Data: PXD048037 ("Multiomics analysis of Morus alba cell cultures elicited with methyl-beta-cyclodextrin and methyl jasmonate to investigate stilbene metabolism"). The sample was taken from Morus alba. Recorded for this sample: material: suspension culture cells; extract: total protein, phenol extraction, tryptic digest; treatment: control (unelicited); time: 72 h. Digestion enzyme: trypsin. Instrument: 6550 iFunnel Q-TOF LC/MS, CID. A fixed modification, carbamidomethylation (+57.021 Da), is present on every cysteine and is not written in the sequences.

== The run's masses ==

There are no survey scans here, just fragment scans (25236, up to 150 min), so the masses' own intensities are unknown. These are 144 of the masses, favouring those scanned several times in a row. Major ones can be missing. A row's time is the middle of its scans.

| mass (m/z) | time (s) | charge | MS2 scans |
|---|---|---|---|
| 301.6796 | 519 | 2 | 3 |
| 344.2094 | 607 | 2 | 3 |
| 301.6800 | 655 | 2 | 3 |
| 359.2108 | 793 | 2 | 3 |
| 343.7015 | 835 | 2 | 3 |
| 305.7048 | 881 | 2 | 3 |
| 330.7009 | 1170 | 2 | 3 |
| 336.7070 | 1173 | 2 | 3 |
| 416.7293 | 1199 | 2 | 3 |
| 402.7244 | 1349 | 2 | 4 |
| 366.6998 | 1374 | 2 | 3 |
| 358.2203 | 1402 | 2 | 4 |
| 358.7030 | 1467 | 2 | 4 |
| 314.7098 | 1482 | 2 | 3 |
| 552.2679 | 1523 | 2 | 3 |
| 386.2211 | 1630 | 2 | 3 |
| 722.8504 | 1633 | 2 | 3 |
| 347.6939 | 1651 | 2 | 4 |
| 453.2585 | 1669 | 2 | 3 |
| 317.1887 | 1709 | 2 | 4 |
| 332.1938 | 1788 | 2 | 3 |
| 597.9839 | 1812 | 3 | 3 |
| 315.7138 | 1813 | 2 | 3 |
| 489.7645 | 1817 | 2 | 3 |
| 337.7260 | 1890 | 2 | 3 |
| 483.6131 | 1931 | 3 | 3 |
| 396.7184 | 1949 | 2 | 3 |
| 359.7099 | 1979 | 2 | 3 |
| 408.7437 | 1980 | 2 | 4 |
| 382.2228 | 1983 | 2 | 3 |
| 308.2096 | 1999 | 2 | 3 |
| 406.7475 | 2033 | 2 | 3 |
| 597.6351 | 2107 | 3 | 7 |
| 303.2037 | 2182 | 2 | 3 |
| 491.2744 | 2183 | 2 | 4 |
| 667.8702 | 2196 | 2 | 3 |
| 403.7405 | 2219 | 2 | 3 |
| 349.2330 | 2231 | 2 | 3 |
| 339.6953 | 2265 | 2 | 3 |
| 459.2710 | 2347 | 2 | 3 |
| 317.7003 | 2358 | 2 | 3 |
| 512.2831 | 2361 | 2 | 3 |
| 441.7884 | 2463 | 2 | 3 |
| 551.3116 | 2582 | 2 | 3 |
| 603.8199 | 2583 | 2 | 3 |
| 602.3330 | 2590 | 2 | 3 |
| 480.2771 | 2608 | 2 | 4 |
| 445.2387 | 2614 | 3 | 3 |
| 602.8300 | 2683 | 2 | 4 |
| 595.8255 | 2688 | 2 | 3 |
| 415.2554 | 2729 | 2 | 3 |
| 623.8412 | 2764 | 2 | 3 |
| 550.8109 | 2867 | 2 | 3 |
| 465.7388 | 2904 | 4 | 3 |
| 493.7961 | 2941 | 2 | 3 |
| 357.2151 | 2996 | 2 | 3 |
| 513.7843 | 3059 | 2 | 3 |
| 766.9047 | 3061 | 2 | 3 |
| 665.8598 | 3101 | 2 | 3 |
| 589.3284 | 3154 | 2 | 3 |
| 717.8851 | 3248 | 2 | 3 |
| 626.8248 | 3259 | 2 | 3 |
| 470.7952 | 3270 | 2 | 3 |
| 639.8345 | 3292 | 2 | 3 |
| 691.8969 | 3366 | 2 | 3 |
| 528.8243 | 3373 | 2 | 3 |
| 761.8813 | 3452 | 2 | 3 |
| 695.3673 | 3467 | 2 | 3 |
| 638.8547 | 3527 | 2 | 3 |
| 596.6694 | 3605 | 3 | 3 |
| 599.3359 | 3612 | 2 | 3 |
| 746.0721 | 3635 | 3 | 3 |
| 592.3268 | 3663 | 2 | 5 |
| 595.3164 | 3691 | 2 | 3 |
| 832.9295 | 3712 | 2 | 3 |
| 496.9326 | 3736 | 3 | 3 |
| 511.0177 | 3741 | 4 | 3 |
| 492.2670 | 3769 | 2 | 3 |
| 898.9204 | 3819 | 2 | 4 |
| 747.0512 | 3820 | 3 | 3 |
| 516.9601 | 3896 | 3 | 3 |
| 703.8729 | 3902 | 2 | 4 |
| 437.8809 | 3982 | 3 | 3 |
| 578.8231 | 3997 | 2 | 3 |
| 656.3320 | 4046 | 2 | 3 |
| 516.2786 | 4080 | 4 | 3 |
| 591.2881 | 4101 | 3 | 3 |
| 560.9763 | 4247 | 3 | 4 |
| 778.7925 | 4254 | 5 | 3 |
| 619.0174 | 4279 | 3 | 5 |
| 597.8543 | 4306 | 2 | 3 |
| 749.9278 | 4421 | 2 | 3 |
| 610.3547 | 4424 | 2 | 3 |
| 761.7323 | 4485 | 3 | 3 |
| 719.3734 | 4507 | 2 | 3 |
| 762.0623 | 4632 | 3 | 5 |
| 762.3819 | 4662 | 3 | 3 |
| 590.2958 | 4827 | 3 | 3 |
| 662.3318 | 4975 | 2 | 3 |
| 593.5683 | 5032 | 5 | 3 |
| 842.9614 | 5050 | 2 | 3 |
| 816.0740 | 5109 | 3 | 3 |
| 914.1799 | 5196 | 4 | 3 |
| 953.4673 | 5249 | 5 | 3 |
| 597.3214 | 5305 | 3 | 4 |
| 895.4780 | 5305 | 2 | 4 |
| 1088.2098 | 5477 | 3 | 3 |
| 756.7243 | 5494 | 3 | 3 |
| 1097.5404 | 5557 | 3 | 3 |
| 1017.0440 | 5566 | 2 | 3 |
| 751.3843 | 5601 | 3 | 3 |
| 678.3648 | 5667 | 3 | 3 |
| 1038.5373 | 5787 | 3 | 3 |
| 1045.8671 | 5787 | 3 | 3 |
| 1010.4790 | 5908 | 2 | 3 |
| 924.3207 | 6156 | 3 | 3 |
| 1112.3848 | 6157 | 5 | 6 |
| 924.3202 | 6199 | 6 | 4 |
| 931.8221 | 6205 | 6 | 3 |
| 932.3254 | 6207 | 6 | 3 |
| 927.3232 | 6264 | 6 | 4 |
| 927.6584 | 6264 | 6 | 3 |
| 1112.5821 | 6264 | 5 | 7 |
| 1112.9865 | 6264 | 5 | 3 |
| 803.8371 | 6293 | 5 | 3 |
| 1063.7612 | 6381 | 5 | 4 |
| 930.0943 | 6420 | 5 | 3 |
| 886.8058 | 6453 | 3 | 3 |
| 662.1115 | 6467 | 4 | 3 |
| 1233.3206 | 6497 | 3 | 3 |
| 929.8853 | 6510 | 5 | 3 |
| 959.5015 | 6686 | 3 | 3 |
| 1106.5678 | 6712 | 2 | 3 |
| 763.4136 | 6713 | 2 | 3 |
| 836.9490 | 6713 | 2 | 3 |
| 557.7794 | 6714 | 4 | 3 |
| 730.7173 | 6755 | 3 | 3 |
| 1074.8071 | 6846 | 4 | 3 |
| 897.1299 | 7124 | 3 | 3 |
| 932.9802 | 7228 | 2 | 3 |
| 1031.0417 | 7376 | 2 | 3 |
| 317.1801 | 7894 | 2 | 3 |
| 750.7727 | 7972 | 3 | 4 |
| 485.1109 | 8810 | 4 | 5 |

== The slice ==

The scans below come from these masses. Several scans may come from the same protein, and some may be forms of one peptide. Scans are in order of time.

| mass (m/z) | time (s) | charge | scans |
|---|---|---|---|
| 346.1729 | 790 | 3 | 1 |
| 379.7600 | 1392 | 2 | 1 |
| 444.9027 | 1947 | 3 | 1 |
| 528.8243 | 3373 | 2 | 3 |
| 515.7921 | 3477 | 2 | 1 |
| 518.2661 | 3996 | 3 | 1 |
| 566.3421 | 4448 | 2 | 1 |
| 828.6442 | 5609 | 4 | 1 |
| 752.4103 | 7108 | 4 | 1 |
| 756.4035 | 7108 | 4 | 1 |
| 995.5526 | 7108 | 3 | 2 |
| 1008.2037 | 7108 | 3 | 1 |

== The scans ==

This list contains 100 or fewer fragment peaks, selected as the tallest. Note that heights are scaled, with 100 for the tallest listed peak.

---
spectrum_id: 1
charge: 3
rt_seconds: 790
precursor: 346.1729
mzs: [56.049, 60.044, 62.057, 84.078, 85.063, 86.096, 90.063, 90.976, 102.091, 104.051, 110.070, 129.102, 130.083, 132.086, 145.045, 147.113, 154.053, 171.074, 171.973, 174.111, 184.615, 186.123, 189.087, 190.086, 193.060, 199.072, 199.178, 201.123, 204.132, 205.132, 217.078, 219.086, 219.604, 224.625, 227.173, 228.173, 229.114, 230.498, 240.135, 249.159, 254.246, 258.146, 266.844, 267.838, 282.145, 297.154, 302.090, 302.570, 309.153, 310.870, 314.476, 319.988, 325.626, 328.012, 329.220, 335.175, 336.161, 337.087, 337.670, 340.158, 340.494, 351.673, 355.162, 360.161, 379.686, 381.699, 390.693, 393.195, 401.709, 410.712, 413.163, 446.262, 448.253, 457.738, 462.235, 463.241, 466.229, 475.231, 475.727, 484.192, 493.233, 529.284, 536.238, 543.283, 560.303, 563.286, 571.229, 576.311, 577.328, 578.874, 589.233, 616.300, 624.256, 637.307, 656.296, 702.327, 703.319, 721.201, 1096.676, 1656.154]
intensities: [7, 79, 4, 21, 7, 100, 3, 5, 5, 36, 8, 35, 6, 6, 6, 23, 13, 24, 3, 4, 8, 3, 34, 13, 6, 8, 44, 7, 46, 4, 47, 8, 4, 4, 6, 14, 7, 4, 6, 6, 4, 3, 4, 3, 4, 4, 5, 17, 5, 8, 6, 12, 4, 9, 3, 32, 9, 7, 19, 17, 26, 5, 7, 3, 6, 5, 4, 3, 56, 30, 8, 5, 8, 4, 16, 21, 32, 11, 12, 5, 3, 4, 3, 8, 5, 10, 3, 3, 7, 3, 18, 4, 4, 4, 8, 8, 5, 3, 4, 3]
ID: SEEKDLMGK (confident, 99%)
Protein: Elongation factor 2 (L484_016271, W9R0F3, Morus notabilis)
Fragment annotation: 147.11 = y1, 204.13 = y2, 335.18 = y3, 448.25 = y4, 563.29 = y5, 282.15 = y5(2+), 410.71 = y7(2+), 475.23 = y8(2+), 217.08 = b2, 702.33 = b6, 351.67 = b6(2+), 129.10 = y1-H2O, 186.12 = y2-H2O, 401.71 = y7-H2O(2+), 466.23 = y8-H2O(2+), 199.07 = b2-H2O, 571.23 = b5-H2O, 60.04 = a1, 189.09 = a2, 340.49 = prec-NH3(3+), 240.14 = int(EK-H2O), 258.15 = int(EK), 86.10 = imm. L/I, 104.05 = imm. M

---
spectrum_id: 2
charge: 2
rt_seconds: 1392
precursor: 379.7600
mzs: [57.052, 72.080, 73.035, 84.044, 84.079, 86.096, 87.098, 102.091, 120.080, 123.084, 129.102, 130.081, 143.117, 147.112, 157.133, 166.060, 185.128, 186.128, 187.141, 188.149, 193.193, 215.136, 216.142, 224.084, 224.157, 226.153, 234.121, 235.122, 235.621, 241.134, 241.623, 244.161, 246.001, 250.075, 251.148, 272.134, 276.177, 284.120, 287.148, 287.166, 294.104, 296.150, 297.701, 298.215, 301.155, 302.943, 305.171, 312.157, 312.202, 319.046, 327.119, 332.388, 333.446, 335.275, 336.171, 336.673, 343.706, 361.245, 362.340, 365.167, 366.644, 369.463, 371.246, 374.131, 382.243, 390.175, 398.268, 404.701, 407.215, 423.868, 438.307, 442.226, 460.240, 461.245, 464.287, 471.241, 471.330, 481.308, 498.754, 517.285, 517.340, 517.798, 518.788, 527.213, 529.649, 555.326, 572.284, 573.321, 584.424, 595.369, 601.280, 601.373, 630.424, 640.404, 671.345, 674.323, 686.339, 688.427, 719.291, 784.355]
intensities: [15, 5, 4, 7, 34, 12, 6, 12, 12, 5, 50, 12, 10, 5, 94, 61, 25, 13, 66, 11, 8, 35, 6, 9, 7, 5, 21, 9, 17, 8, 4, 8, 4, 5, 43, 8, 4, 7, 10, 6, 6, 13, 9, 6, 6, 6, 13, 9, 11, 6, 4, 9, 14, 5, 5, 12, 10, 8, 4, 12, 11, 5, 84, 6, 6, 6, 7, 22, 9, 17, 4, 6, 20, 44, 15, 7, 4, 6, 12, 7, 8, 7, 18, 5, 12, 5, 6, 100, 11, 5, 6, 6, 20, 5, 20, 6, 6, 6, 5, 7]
ID: KLGVTIK (probable, 90%)
Protein: Elongation factor 2 (L484_016271, W9R0F3, Morus notabilis)
Fragment annotation: 147.11 = y1, 361.25 = y3, 517.34 = y5, 630.42 = y6, 129.10 = y1-H2O, 481.31 = b5-H2O, 297.70 = b6-H2O(2+), 371.25 = prec-NH3(2+), 72.08 = imm. V, 86.10 = imm. L/I

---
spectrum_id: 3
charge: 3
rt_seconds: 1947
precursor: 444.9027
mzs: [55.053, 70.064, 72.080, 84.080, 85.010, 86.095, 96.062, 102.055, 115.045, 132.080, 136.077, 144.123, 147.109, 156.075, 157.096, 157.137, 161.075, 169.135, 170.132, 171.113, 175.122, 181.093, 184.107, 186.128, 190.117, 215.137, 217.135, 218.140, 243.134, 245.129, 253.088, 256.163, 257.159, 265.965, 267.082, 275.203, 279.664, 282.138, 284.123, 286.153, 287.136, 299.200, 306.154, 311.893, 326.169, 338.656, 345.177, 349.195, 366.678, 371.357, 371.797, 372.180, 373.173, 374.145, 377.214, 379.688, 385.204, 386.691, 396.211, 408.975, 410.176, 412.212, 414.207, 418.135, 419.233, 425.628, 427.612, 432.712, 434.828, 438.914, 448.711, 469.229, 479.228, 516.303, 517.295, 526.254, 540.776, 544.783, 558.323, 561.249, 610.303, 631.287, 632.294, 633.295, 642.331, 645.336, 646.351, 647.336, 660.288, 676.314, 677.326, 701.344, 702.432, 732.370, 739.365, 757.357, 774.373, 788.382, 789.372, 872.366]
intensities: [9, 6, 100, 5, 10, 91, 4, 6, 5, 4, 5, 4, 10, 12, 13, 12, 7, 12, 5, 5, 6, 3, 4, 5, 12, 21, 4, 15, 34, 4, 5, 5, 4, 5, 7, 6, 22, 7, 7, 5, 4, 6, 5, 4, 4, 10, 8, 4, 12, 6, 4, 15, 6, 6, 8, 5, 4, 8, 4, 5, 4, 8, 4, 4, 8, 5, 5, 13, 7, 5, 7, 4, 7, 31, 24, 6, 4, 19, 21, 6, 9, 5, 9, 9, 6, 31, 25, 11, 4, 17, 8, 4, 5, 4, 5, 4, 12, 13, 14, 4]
ID: IMGPNYVPGEKK (likely, 75%)
Protein: Elongation factor 2 (L484_016271, W9R0F3, Morus notabilis), if the peptide is right
Fragment annotation: 147.11 = y1, 275.20 = y2, 558.32 = y5, 279.66 = y5(2+), 544.78 = y10(2+), 610.30 = y11(2+), 245.13 = b2, 676.31 = b6, 757.36 = b7-H2O, 217.14 = a2, 284.12 = int(PGE), 412.21 = int(PGEK), 70.06 = imm. P, 72.08 = imm. V, 84.08 = imm. K-NH3, 86.10 = imm. L/I, 102.06 = imm. E, 136.08 = imm. Y

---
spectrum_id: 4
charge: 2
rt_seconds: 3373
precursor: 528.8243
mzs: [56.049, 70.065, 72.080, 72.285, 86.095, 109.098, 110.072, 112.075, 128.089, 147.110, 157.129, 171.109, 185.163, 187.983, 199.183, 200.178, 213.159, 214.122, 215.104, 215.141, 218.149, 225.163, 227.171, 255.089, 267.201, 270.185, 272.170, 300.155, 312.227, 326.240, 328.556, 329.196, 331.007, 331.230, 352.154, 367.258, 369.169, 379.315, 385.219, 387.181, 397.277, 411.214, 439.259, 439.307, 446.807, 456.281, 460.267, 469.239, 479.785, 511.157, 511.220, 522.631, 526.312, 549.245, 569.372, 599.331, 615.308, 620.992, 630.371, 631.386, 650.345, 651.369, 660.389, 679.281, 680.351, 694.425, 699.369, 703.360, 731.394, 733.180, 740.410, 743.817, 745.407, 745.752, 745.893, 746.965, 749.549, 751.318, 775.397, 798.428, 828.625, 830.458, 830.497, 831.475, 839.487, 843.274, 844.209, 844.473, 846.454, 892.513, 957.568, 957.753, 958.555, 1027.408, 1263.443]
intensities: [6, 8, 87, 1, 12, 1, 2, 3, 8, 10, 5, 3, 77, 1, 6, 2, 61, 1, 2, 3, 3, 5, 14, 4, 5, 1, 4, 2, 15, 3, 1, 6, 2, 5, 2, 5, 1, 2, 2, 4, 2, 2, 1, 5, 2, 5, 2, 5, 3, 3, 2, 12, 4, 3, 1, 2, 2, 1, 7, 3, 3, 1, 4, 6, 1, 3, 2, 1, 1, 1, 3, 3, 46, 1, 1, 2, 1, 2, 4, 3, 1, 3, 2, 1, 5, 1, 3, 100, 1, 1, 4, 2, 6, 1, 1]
ID: VLVDGLEIAK (probable, 90%)
Protein: T-complex protein 1 subunit zeta (L484_008659, W9SBA0, Morus notabilis)
Fragment annotation: 147.11 = y1, 218.15 = y2, 331.23 = y3, 630.37 = y6, 745.41 = y7, 844.47 = y8, 957.57 = y9, 213.16 = b2, 312.23 = b3, 839.49 = b8, 892.51 = b9-H2O, 185.16 = a2, 300.16 = int(GLE), 72.08 = imm. V, 86.10 = imm. L/I

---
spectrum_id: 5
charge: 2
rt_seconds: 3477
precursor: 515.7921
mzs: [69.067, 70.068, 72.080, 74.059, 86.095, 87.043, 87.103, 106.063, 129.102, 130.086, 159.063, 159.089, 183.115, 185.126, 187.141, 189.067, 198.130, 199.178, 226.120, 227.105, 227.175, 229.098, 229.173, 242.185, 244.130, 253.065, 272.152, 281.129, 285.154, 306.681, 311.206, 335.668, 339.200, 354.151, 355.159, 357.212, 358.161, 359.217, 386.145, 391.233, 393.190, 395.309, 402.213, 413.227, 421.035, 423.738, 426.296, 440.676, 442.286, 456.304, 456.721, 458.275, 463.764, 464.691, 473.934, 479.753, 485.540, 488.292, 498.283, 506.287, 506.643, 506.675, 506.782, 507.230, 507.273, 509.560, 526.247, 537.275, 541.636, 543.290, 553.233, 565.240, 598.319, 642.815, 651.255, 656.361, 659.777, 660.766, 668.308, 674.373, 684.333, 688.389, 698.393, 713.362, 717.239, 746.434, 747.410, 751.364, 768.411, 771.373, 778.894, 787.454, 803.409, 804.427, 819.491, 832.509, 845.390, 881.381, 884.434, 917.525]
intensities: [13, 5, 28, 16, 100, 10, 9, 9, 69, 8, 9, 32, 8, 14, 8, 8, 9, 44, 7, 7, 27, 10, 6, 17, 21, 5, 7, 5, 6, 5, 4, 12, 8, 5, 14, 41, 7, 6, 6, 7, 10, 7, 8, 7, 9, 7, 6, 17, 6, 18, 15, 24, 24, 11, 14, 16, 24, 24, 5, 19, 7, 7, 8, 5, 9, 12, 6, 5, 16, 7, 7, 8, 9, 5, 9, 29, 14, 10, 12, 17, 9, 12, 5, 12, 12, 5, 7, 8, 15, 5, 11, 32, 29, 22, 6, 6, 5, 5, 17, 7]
ID: DKLWPMLK (confident, 99%)
Protein: Elongation factor 2 (L484_016271, W9R0F3, Morus notabilis)
Fragment annotation: 391.23 = y3, 488.29 = y4, 674.37 = y5, 787.45 = y6, 458.28 = y7(2+), 244.13 = b2, 357.21 = b3, 543.29 = b4, 272.15 = b4(2+), 771.37 = b6, 129.10 = y1-H2O, 130.09 = y1-NH3, 242.19 = y2-H2O, 226.12 = b2-H2O, 227.11 = b2-NH3, 339.20 = b3-H2O, 506.78 = prec-H2O(2+), 507.27 = prec-NH3(2+), 70.07 = imm. P, 86.10 = imm. L/I

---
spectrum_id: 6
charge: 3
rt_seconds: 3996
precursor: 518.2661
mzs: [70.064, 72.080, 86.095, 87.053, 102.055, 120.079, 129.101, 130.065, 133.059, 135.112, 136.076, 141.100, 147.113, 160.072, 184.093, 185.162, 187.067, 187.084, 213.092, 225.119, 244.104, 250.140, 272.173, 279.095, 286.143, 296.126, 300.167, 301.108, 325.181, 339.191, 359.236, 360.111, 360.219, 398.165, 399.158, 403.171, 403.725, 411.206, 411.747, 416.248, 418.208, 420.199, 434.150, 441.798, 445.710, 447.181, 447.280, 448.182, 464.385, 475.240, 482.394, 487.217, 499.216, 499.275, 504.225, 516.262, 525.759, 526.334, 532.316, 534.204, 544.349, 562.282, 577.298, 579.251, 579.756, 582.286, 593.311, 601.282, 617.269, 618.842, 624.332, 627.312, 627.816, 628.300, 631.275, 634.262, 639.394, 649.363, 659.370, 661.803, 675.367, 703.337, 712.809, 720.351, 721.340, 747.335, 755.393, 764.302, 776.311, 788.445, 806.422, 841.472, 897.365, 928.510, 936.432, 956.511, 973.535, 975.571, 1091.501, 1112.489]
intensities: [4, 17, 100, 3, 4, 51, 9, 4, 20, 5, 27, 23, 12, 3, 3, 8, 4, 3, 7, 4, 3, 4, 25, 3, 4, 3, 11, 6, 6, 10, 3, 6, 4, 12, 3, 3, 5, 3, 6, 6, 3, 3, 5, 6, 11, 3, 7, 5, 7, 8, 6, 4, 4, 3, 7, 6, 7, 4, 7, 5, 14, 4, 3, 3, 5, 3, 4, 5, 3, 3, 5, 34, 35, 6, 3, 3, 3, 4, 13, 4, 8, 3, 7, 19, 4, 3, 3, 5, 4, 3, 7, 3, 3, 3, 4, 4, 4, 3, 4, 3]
ID: LWGENFFDPATKK (confident, 99%)
Protein: Elongation factor 2 (L484_016271, W9R0F3, Morus notabilis)
Fragment annotation: 147.11 = y1, 544.35 = y5, 659.37 = y6, 403.73 = y7(2+), 627.31 = y11(2+), 720.35 = y12(2+), 300.17 = b2, 747.34 = b6, 129.10 = y1-H2O, 359.24 = y3-NH3, 526.33 = y5-H2O, 788.45 = y7-H2O, 525.76 = y9-NH3(2+), 272.17 = a2, 448.18 = int(GENF), 70.06 = imm. P, 86.10 = imm. L/I, 102.06 = imm. E, 120.08 = imm. F, 627.82 = y11(2+) isotope

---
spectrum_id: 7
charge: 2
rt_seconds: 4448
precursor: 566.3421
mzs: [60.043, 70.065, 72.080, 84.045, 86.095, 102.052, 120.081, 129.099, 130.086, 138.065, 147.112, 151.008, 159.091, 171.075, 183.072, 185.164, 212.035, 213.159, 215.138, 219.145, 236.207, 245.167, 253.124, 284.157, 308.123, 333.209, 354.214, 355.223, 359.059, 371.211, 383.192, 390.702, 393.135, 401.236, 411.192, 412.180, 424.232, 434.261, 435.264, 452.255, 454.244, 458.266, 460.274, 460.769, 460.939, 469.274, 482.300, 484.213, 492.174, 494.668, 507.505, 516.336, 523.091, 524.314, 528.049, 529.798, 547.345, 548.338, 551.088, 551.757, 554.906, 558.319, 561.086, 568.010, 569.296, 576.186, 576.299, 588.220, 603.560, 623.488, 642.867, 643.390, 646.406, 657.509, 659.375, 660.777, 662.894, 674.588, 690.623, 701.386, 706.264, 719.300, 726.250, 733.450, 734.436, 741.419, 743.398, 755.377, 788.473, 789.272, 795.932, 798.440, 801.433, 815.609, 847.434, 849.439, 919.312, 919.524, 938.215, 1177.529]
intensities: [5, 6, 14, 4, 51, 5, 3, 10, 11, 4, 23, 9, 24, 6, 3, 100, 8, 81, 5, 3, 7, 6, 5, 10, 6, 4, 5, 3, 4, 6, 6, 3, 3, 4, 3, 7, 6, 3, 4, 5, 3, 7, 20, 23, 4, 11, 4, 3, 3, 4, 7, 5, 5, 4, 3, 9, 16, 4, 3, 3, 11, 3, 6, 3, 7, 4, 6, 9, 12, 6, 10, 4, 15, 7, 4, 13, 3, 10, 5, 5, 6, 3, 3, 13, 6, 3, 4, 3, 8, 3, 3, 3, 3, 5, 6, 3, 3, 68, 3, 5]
ID: LVWSVLTSVK (confident, 99%)
Protein: Acyl-CoA-binding domain-containing protein 4 (L484_007996, W9QKP3, Morus notabilis)
Fragment annotation: 147.11 = y1, 333.21 = y3, 434.26 = y4, 547.35 = y5, 646.41 = y6, 733.45 = y7, 919.52 = y8, 460.27 = y8(2+), 213.16 = b2, 130.09 = y1-NH3, 185.16 = a2, 215.14 = int(LT), 401.24 = int(SVLT), 72.08 = imm. V, 86.10 = imm. L/I, 159.09 = imm. W

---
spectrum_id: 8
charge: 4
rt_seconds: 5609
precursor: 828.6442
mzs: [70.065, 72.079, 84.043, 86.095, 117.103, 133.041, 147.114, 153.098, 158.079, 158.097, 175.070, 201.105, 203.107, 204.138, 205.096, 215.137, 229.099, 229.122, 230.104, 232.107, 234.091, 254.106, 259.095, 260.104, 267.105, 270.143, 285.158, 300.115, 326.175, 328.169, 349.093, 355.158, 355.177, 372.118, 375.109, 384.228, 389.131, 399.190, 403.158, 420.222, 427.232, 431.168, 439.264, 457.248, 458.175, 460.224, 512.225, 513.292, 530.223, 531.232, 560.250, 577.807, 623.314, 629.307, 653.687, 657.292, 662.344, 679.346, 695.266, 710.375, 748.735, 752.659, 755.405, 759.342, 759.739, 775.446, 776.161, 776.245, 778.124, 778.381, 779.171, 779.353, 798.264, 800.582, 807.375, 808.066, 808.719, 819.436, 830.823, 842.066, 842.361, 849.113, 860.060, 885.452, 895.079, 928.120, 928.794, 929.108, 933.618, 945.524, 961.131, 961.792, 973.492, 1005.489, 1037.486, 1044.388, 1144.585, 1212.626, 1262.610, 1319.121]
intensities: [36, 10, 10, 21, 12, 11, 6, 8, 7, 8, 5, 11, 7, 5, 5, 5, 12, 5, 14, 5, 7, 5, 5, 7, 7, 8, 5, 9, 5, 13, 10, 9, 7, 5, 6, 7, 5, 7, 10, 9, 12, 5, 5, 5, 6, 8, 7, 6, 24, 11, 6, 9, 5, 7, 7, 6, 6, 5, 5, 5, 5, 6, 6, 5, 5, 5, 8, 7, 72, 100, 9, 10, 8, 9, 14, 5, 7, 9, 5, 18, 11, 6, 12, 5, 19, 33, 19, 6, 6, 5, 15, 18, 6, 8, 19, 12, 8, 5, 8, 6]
ID: SDPMVVCTMEESGEHIVAGAGELHLEICLK (probable, 90%)
Protein: Elongation factor 2 (L484_016271, W9R0F3, Morus notabilis)
Fragment annotation: 147.11 = y1, 420.22 = y3, 662.34 = y5, 775.45 = y6, 513.29 = y8(2+), 577.81 = y9(2+), 755.41 = y14(2+), 808.07 = y22(3+), 895.08 = y24(3+), 928.12 = y25(3+), 961.13 = y26(3+), 778.12 = y28(4+), 300.12 = b3, 530.22 = b5, 629.31 = b6, 512.23 = b5-H2O, 175.07 = a2, 328.17 = int(PMV), 427.23 = int(PMVV), 460.22 = int(VVCT), 70.07 = imm. P, 72.08 = imm. V, 84.04 = imm. E-H2O, 86.10 = imm. L/I, 133.04 = imm. C(cam), 778.38 = y28(4+) isotope

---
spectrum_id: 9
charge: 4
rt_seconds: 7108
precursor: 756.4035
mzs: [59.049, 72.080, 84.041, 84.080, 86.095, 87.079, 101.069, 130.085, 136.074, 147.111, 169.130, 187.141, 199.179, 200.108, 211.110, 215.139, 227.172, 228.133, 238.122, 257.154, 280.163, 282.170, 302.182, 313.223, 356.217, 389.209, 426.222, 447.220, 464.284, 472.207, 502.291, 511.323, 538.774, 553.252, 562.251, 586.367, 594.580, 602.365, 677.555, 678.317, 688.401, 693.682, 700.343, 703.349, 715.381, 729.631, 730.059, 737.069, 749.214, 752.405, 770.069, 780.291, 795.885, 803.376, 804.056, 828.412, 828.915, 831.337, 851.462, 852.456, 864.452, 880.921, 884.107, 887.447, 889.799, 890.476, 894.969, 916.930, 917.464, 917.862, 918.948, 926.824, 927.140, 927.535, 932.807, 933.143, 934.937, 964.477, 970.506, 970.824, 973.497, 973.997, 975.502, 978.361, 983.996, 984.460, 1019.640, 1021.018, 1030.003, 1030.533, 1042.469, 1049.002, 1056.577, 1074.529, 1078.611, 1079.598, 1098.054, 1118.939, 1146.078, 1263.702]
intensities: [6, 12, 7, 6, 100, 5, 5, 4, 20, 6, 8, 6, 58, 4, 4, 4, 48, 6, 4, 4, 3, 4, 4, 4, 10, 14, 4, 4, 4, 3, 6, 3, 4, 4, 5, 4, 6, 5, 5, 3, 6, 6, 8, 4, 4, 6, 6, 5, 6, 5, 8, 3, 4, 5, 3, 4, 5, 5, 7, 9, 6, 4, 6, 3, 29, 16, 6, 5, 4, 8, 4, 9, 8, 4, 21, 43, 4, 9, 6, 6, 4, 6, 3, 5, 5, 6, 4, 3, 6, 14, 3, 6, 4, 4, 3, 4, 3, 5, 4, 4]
ID: LLEPVYLVEIQAPEQALGGIYSVLNQK, carrying a potassium ion in place of a proton (+37.956 Da) at an undetermined site (possible, 40%)
Protein: Elongation factor 2 (L484_016271, W9R0F3, Morus notabilis), if the peptide is right
Fragment annotation: 147.11 = y1, 389.21 = y3, 502.29 = y4, 688.40 = y6, 851.46 = y7, 984.00 = y18(2+), 1098.05 = y20(2+), 227.17 = b2, 356.22 = b3, 927.54 = b8, 1056.58 = b9, 130.09 = y1-NH3, 918.95 = y17-NH3(2+), 975.50 = y18-NH3(2+), 1146.08 = y21-NH3(2+), 199.18 = a2, 228.13 = int(LGG), 72.08 = imm. V, 84.08 = imm. K-NH3, 86.10 = imm. L/I, 101.07 = imm. Q, 136.07 = imm. Y

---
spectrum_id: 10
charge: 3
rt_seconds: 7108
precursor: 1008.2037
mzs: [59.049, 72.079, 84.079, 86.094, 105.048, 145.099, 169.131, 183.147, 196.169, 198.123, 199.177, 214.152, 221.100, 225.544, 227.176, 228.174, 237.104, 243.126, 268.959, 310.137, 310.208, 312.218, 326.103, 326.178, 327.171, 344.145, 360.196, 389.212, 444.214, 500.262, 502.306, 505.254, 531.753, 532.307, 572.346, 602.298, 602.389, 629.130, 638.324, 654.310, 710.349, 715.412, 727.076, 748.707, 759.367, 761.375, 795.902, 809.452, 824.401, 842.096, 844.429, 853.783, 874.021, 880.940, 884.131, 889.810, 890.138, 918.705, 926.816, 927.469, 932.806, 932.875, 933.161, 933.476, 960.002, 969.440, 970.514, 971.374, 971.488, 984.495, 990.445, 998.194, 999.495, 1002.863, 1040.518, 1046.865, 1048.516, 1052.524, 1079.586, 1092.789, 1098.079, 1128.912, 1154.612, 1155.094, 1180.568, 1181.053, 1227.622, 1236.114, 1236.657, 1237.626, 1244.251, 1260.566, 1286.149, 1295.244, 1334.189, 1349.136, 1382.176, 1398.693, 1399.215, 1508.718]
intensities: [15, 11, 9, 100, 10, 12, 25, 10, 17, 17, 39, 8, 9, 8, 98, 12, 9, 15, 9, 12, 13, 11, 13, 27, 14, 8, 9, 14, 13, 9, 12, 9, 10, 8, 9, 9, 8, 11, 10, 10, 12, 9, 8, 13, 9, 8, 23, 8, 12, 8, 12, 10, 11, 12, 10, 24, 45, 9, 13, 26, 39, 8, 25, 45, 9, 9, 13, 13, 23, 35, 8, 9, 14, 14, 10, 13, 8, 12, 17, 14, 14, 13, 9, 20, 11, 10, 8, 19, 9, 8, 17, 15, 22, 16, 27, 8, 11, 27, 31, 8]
ID: no reliable match

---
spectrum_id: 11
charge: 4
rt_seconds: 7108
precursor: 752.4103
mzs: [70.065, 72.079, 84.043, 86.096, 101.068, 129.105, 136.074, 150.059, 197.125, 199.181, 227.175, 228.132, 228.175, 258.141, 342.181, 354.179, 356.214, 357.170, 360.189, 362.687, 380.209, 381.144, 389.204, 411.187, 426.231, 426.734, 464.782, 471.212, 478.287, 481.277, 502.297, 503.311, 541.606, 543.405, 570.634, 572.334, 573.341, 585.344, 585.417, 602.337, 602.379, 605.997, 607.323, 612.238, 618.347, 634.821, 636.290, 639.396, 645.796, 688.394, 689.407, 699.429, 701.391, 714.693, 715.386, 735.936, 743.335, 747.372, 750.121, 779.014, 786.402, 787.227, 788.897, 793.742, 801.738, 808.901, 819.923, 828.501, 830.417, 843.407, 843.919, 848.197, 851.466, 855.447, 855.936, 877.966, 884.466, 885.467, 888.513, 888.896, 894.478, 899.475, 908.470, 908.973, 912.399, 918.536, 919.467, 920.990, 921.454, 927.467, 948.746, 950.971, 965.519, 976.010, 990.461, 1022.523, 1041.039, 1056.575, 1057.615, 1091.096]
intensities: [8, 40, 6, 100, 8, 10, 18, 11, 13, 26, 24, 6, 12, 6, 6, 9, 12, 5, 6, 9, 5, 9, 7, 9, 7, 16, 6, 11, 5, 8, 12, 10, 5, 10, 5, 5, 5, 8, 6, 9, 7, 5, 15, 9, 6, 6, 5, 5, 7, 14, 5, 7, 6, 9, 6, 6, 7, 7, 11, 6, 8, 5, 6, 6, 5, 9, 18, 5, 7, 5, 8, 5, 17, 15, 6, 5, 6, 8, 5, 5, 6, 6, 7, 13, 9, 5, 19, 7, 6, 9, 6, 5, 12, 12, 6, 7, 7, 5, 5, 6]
ID: LLEPVYLVEIQAPEQALGGIYSVLNQK + a sodium ion in place of a proton (+21.982 Da) (site open) (possible, 40%)
Protein: Elongation factor 2 (L484_016271, W9R0F3, Morus notabilis), if the peptide is right
Fragment annotation: 502.30 = y4, 688.39 = y6, 851.47 = y7, 426.23 = y7(2+), 819.92 = y15(2+), 855.45 = y16(2+), 919.47 = y17(2+), 976.01 = y18(2+), 227.18 = b2, 356.21 = b3, 258.14 = y2-NH3, 199.18 = a2, 228.13 = int(LGG), 360.19 = int(PVY), 70.07 = imm. P, 72.08 = imm. V, 84.04 = imm. E-H2O, 86.10 = imm. L/I, 136.07 = imm. Y

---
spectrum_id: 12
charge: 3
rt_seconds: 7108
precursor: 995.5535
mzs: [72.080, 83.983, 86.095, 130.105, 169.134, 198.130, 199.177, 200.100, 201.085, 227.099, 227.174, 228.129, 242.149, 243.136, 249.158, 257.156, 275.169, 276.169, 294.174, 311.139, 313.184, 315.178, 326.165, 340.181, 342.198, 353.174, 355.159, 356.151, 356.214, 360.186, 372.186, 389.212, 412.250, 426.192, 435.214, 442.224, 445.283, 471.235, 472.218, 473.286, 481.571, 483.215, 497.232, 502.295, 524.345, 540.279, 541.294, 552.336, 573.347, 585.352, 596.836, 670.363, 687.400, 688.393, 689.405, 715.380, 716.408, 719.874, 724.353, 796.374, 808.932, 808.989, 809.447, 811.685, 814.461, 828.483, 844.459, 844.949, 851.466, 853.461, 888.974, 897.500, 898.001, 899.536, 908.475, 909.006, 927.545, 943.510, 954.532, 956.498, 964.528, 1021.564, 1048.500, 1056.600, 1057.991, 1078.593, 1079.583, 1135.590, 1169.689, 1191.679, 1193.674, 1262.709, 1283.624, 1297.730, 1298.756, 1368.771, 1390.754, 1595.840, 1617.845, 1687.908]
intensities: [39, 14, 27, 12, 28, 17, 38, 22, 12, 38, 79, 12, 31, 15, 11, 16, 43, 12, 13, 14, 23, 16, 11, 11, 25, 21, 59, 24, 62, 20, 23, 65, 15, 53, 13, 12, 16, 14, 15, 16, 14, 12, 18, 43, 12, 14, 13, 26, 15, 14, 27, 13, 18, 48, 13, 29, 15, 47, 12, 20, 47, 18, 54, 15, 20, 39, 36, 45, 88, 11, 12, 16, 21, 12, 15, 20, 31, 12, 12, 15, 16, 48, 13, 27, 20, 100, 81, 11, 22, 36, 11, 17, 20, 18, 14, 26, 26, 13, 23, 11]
ID: LLEPVYLVEIQAPEQALGGIYSVLNQK (confident, 99%)
Protein: Elongation factor 2 (L484_016271, W9R0F3, Morus notabilis)
Fragment annotation: 275.17 = y2, 389.21 = y3, 502.30 = y4, 688.39 = y6, 851.47 = y7, 964.53 = y8, 1021.56 = y9, 1078.59 = y10, 1191.68 = y11, 1262.71 = y12, 1390.75 = y13, 808.93 = y15(2+), 1687.91 = y16, 844.46 = y16(2+), 908.48 = y17(2+), 227.17 = b2, 356.21 = b3, 552.34 = b5, 828.48 = b7, 927.55 = b8, 1056.60 = b9, 1169.69 = b10, 1297.73 = b11, 1368.77 = b12, 372.19 = y3-NH3, 243.14 = y4-NH3(2+), 956.50 = y18-NH3(2+), 199.18 = a2, 524.35 = a5, 200.10 = int(QA), 242.15 = int(IQ), 313.18 = int(IQA), 342.20 = int(LVE), 355.16 = int(PEQ), 442.22 = int(EIQA), 72.08 = imm. V, 86.10 = imm. L/I

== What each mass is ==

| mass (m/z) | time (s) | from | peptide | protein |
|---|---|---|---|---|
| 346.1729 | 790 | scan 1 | SEEKDLMGK | Elongation factor 2 (W9R0F3) |
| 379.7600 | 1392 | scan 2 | KLGVTIK | Elongation factor 2 (W9R0F3) |
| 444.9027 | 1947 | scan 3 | IMGPNYVPGEKK (uncertain) | Elongation factor 2 (W9R0F3), if the peptide is right |
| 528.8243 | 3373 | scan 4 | VLVDGLEIAK | T-complex protein 1 subunit zeta (W9SBA0) |
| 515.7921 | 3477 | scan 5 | DKLWPMLK | Elongation factor 2 (W9R0F3) |
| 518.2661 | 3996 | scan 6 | LWGENFFDPATKK | Elongation factor 2 (W9R0F3) |
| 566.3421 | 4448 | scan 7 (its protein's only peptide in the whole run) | LVWSVLTSVK | Acyl-CoA-binding domain-containing protein 4 (W9QKP3) (rests on one peptide) |
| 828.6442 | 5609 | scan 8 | SDPMVVCTMEESGEHIVAGAGELHLEICLK | Elongation factor 2 (W9R0F3) |
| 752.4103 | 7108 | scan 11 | LLEPVYLVEIQAPEQALGGIYSVLNQK with a sodium ion in place of a proton (+21.982 Da) (unlocalised) (only a guess) | Elongation factor 2 (W9R0F3), if the peptide is right |
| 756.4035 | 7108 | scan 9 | LLEPVYLVEIQAPEQALGGIYSVLNQK plus a potassium ion in place of a proton (+37.956 Da), site not determined (only a guess) | Elongation factor 2 (W9R0F3), if the peptide is right |
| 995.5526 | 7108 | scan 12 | LLEPVYLVEIQAPEQALGGIYSVLNQK | Elongation factor 2 (W9R0F3) |
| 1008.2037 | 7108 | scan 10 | no label | - |

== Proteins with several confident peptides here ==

- Scans 1, 2, 5, 6, 8 and 12: 6 peptides of Elongation factor 2 (L484_016271, W9R0F3, Morus notabilis). These scans cover residues 282-294, 330-353, 552-581 and 763-789 of its 881 residues. Scans 3, 9 and 11 may belong here too.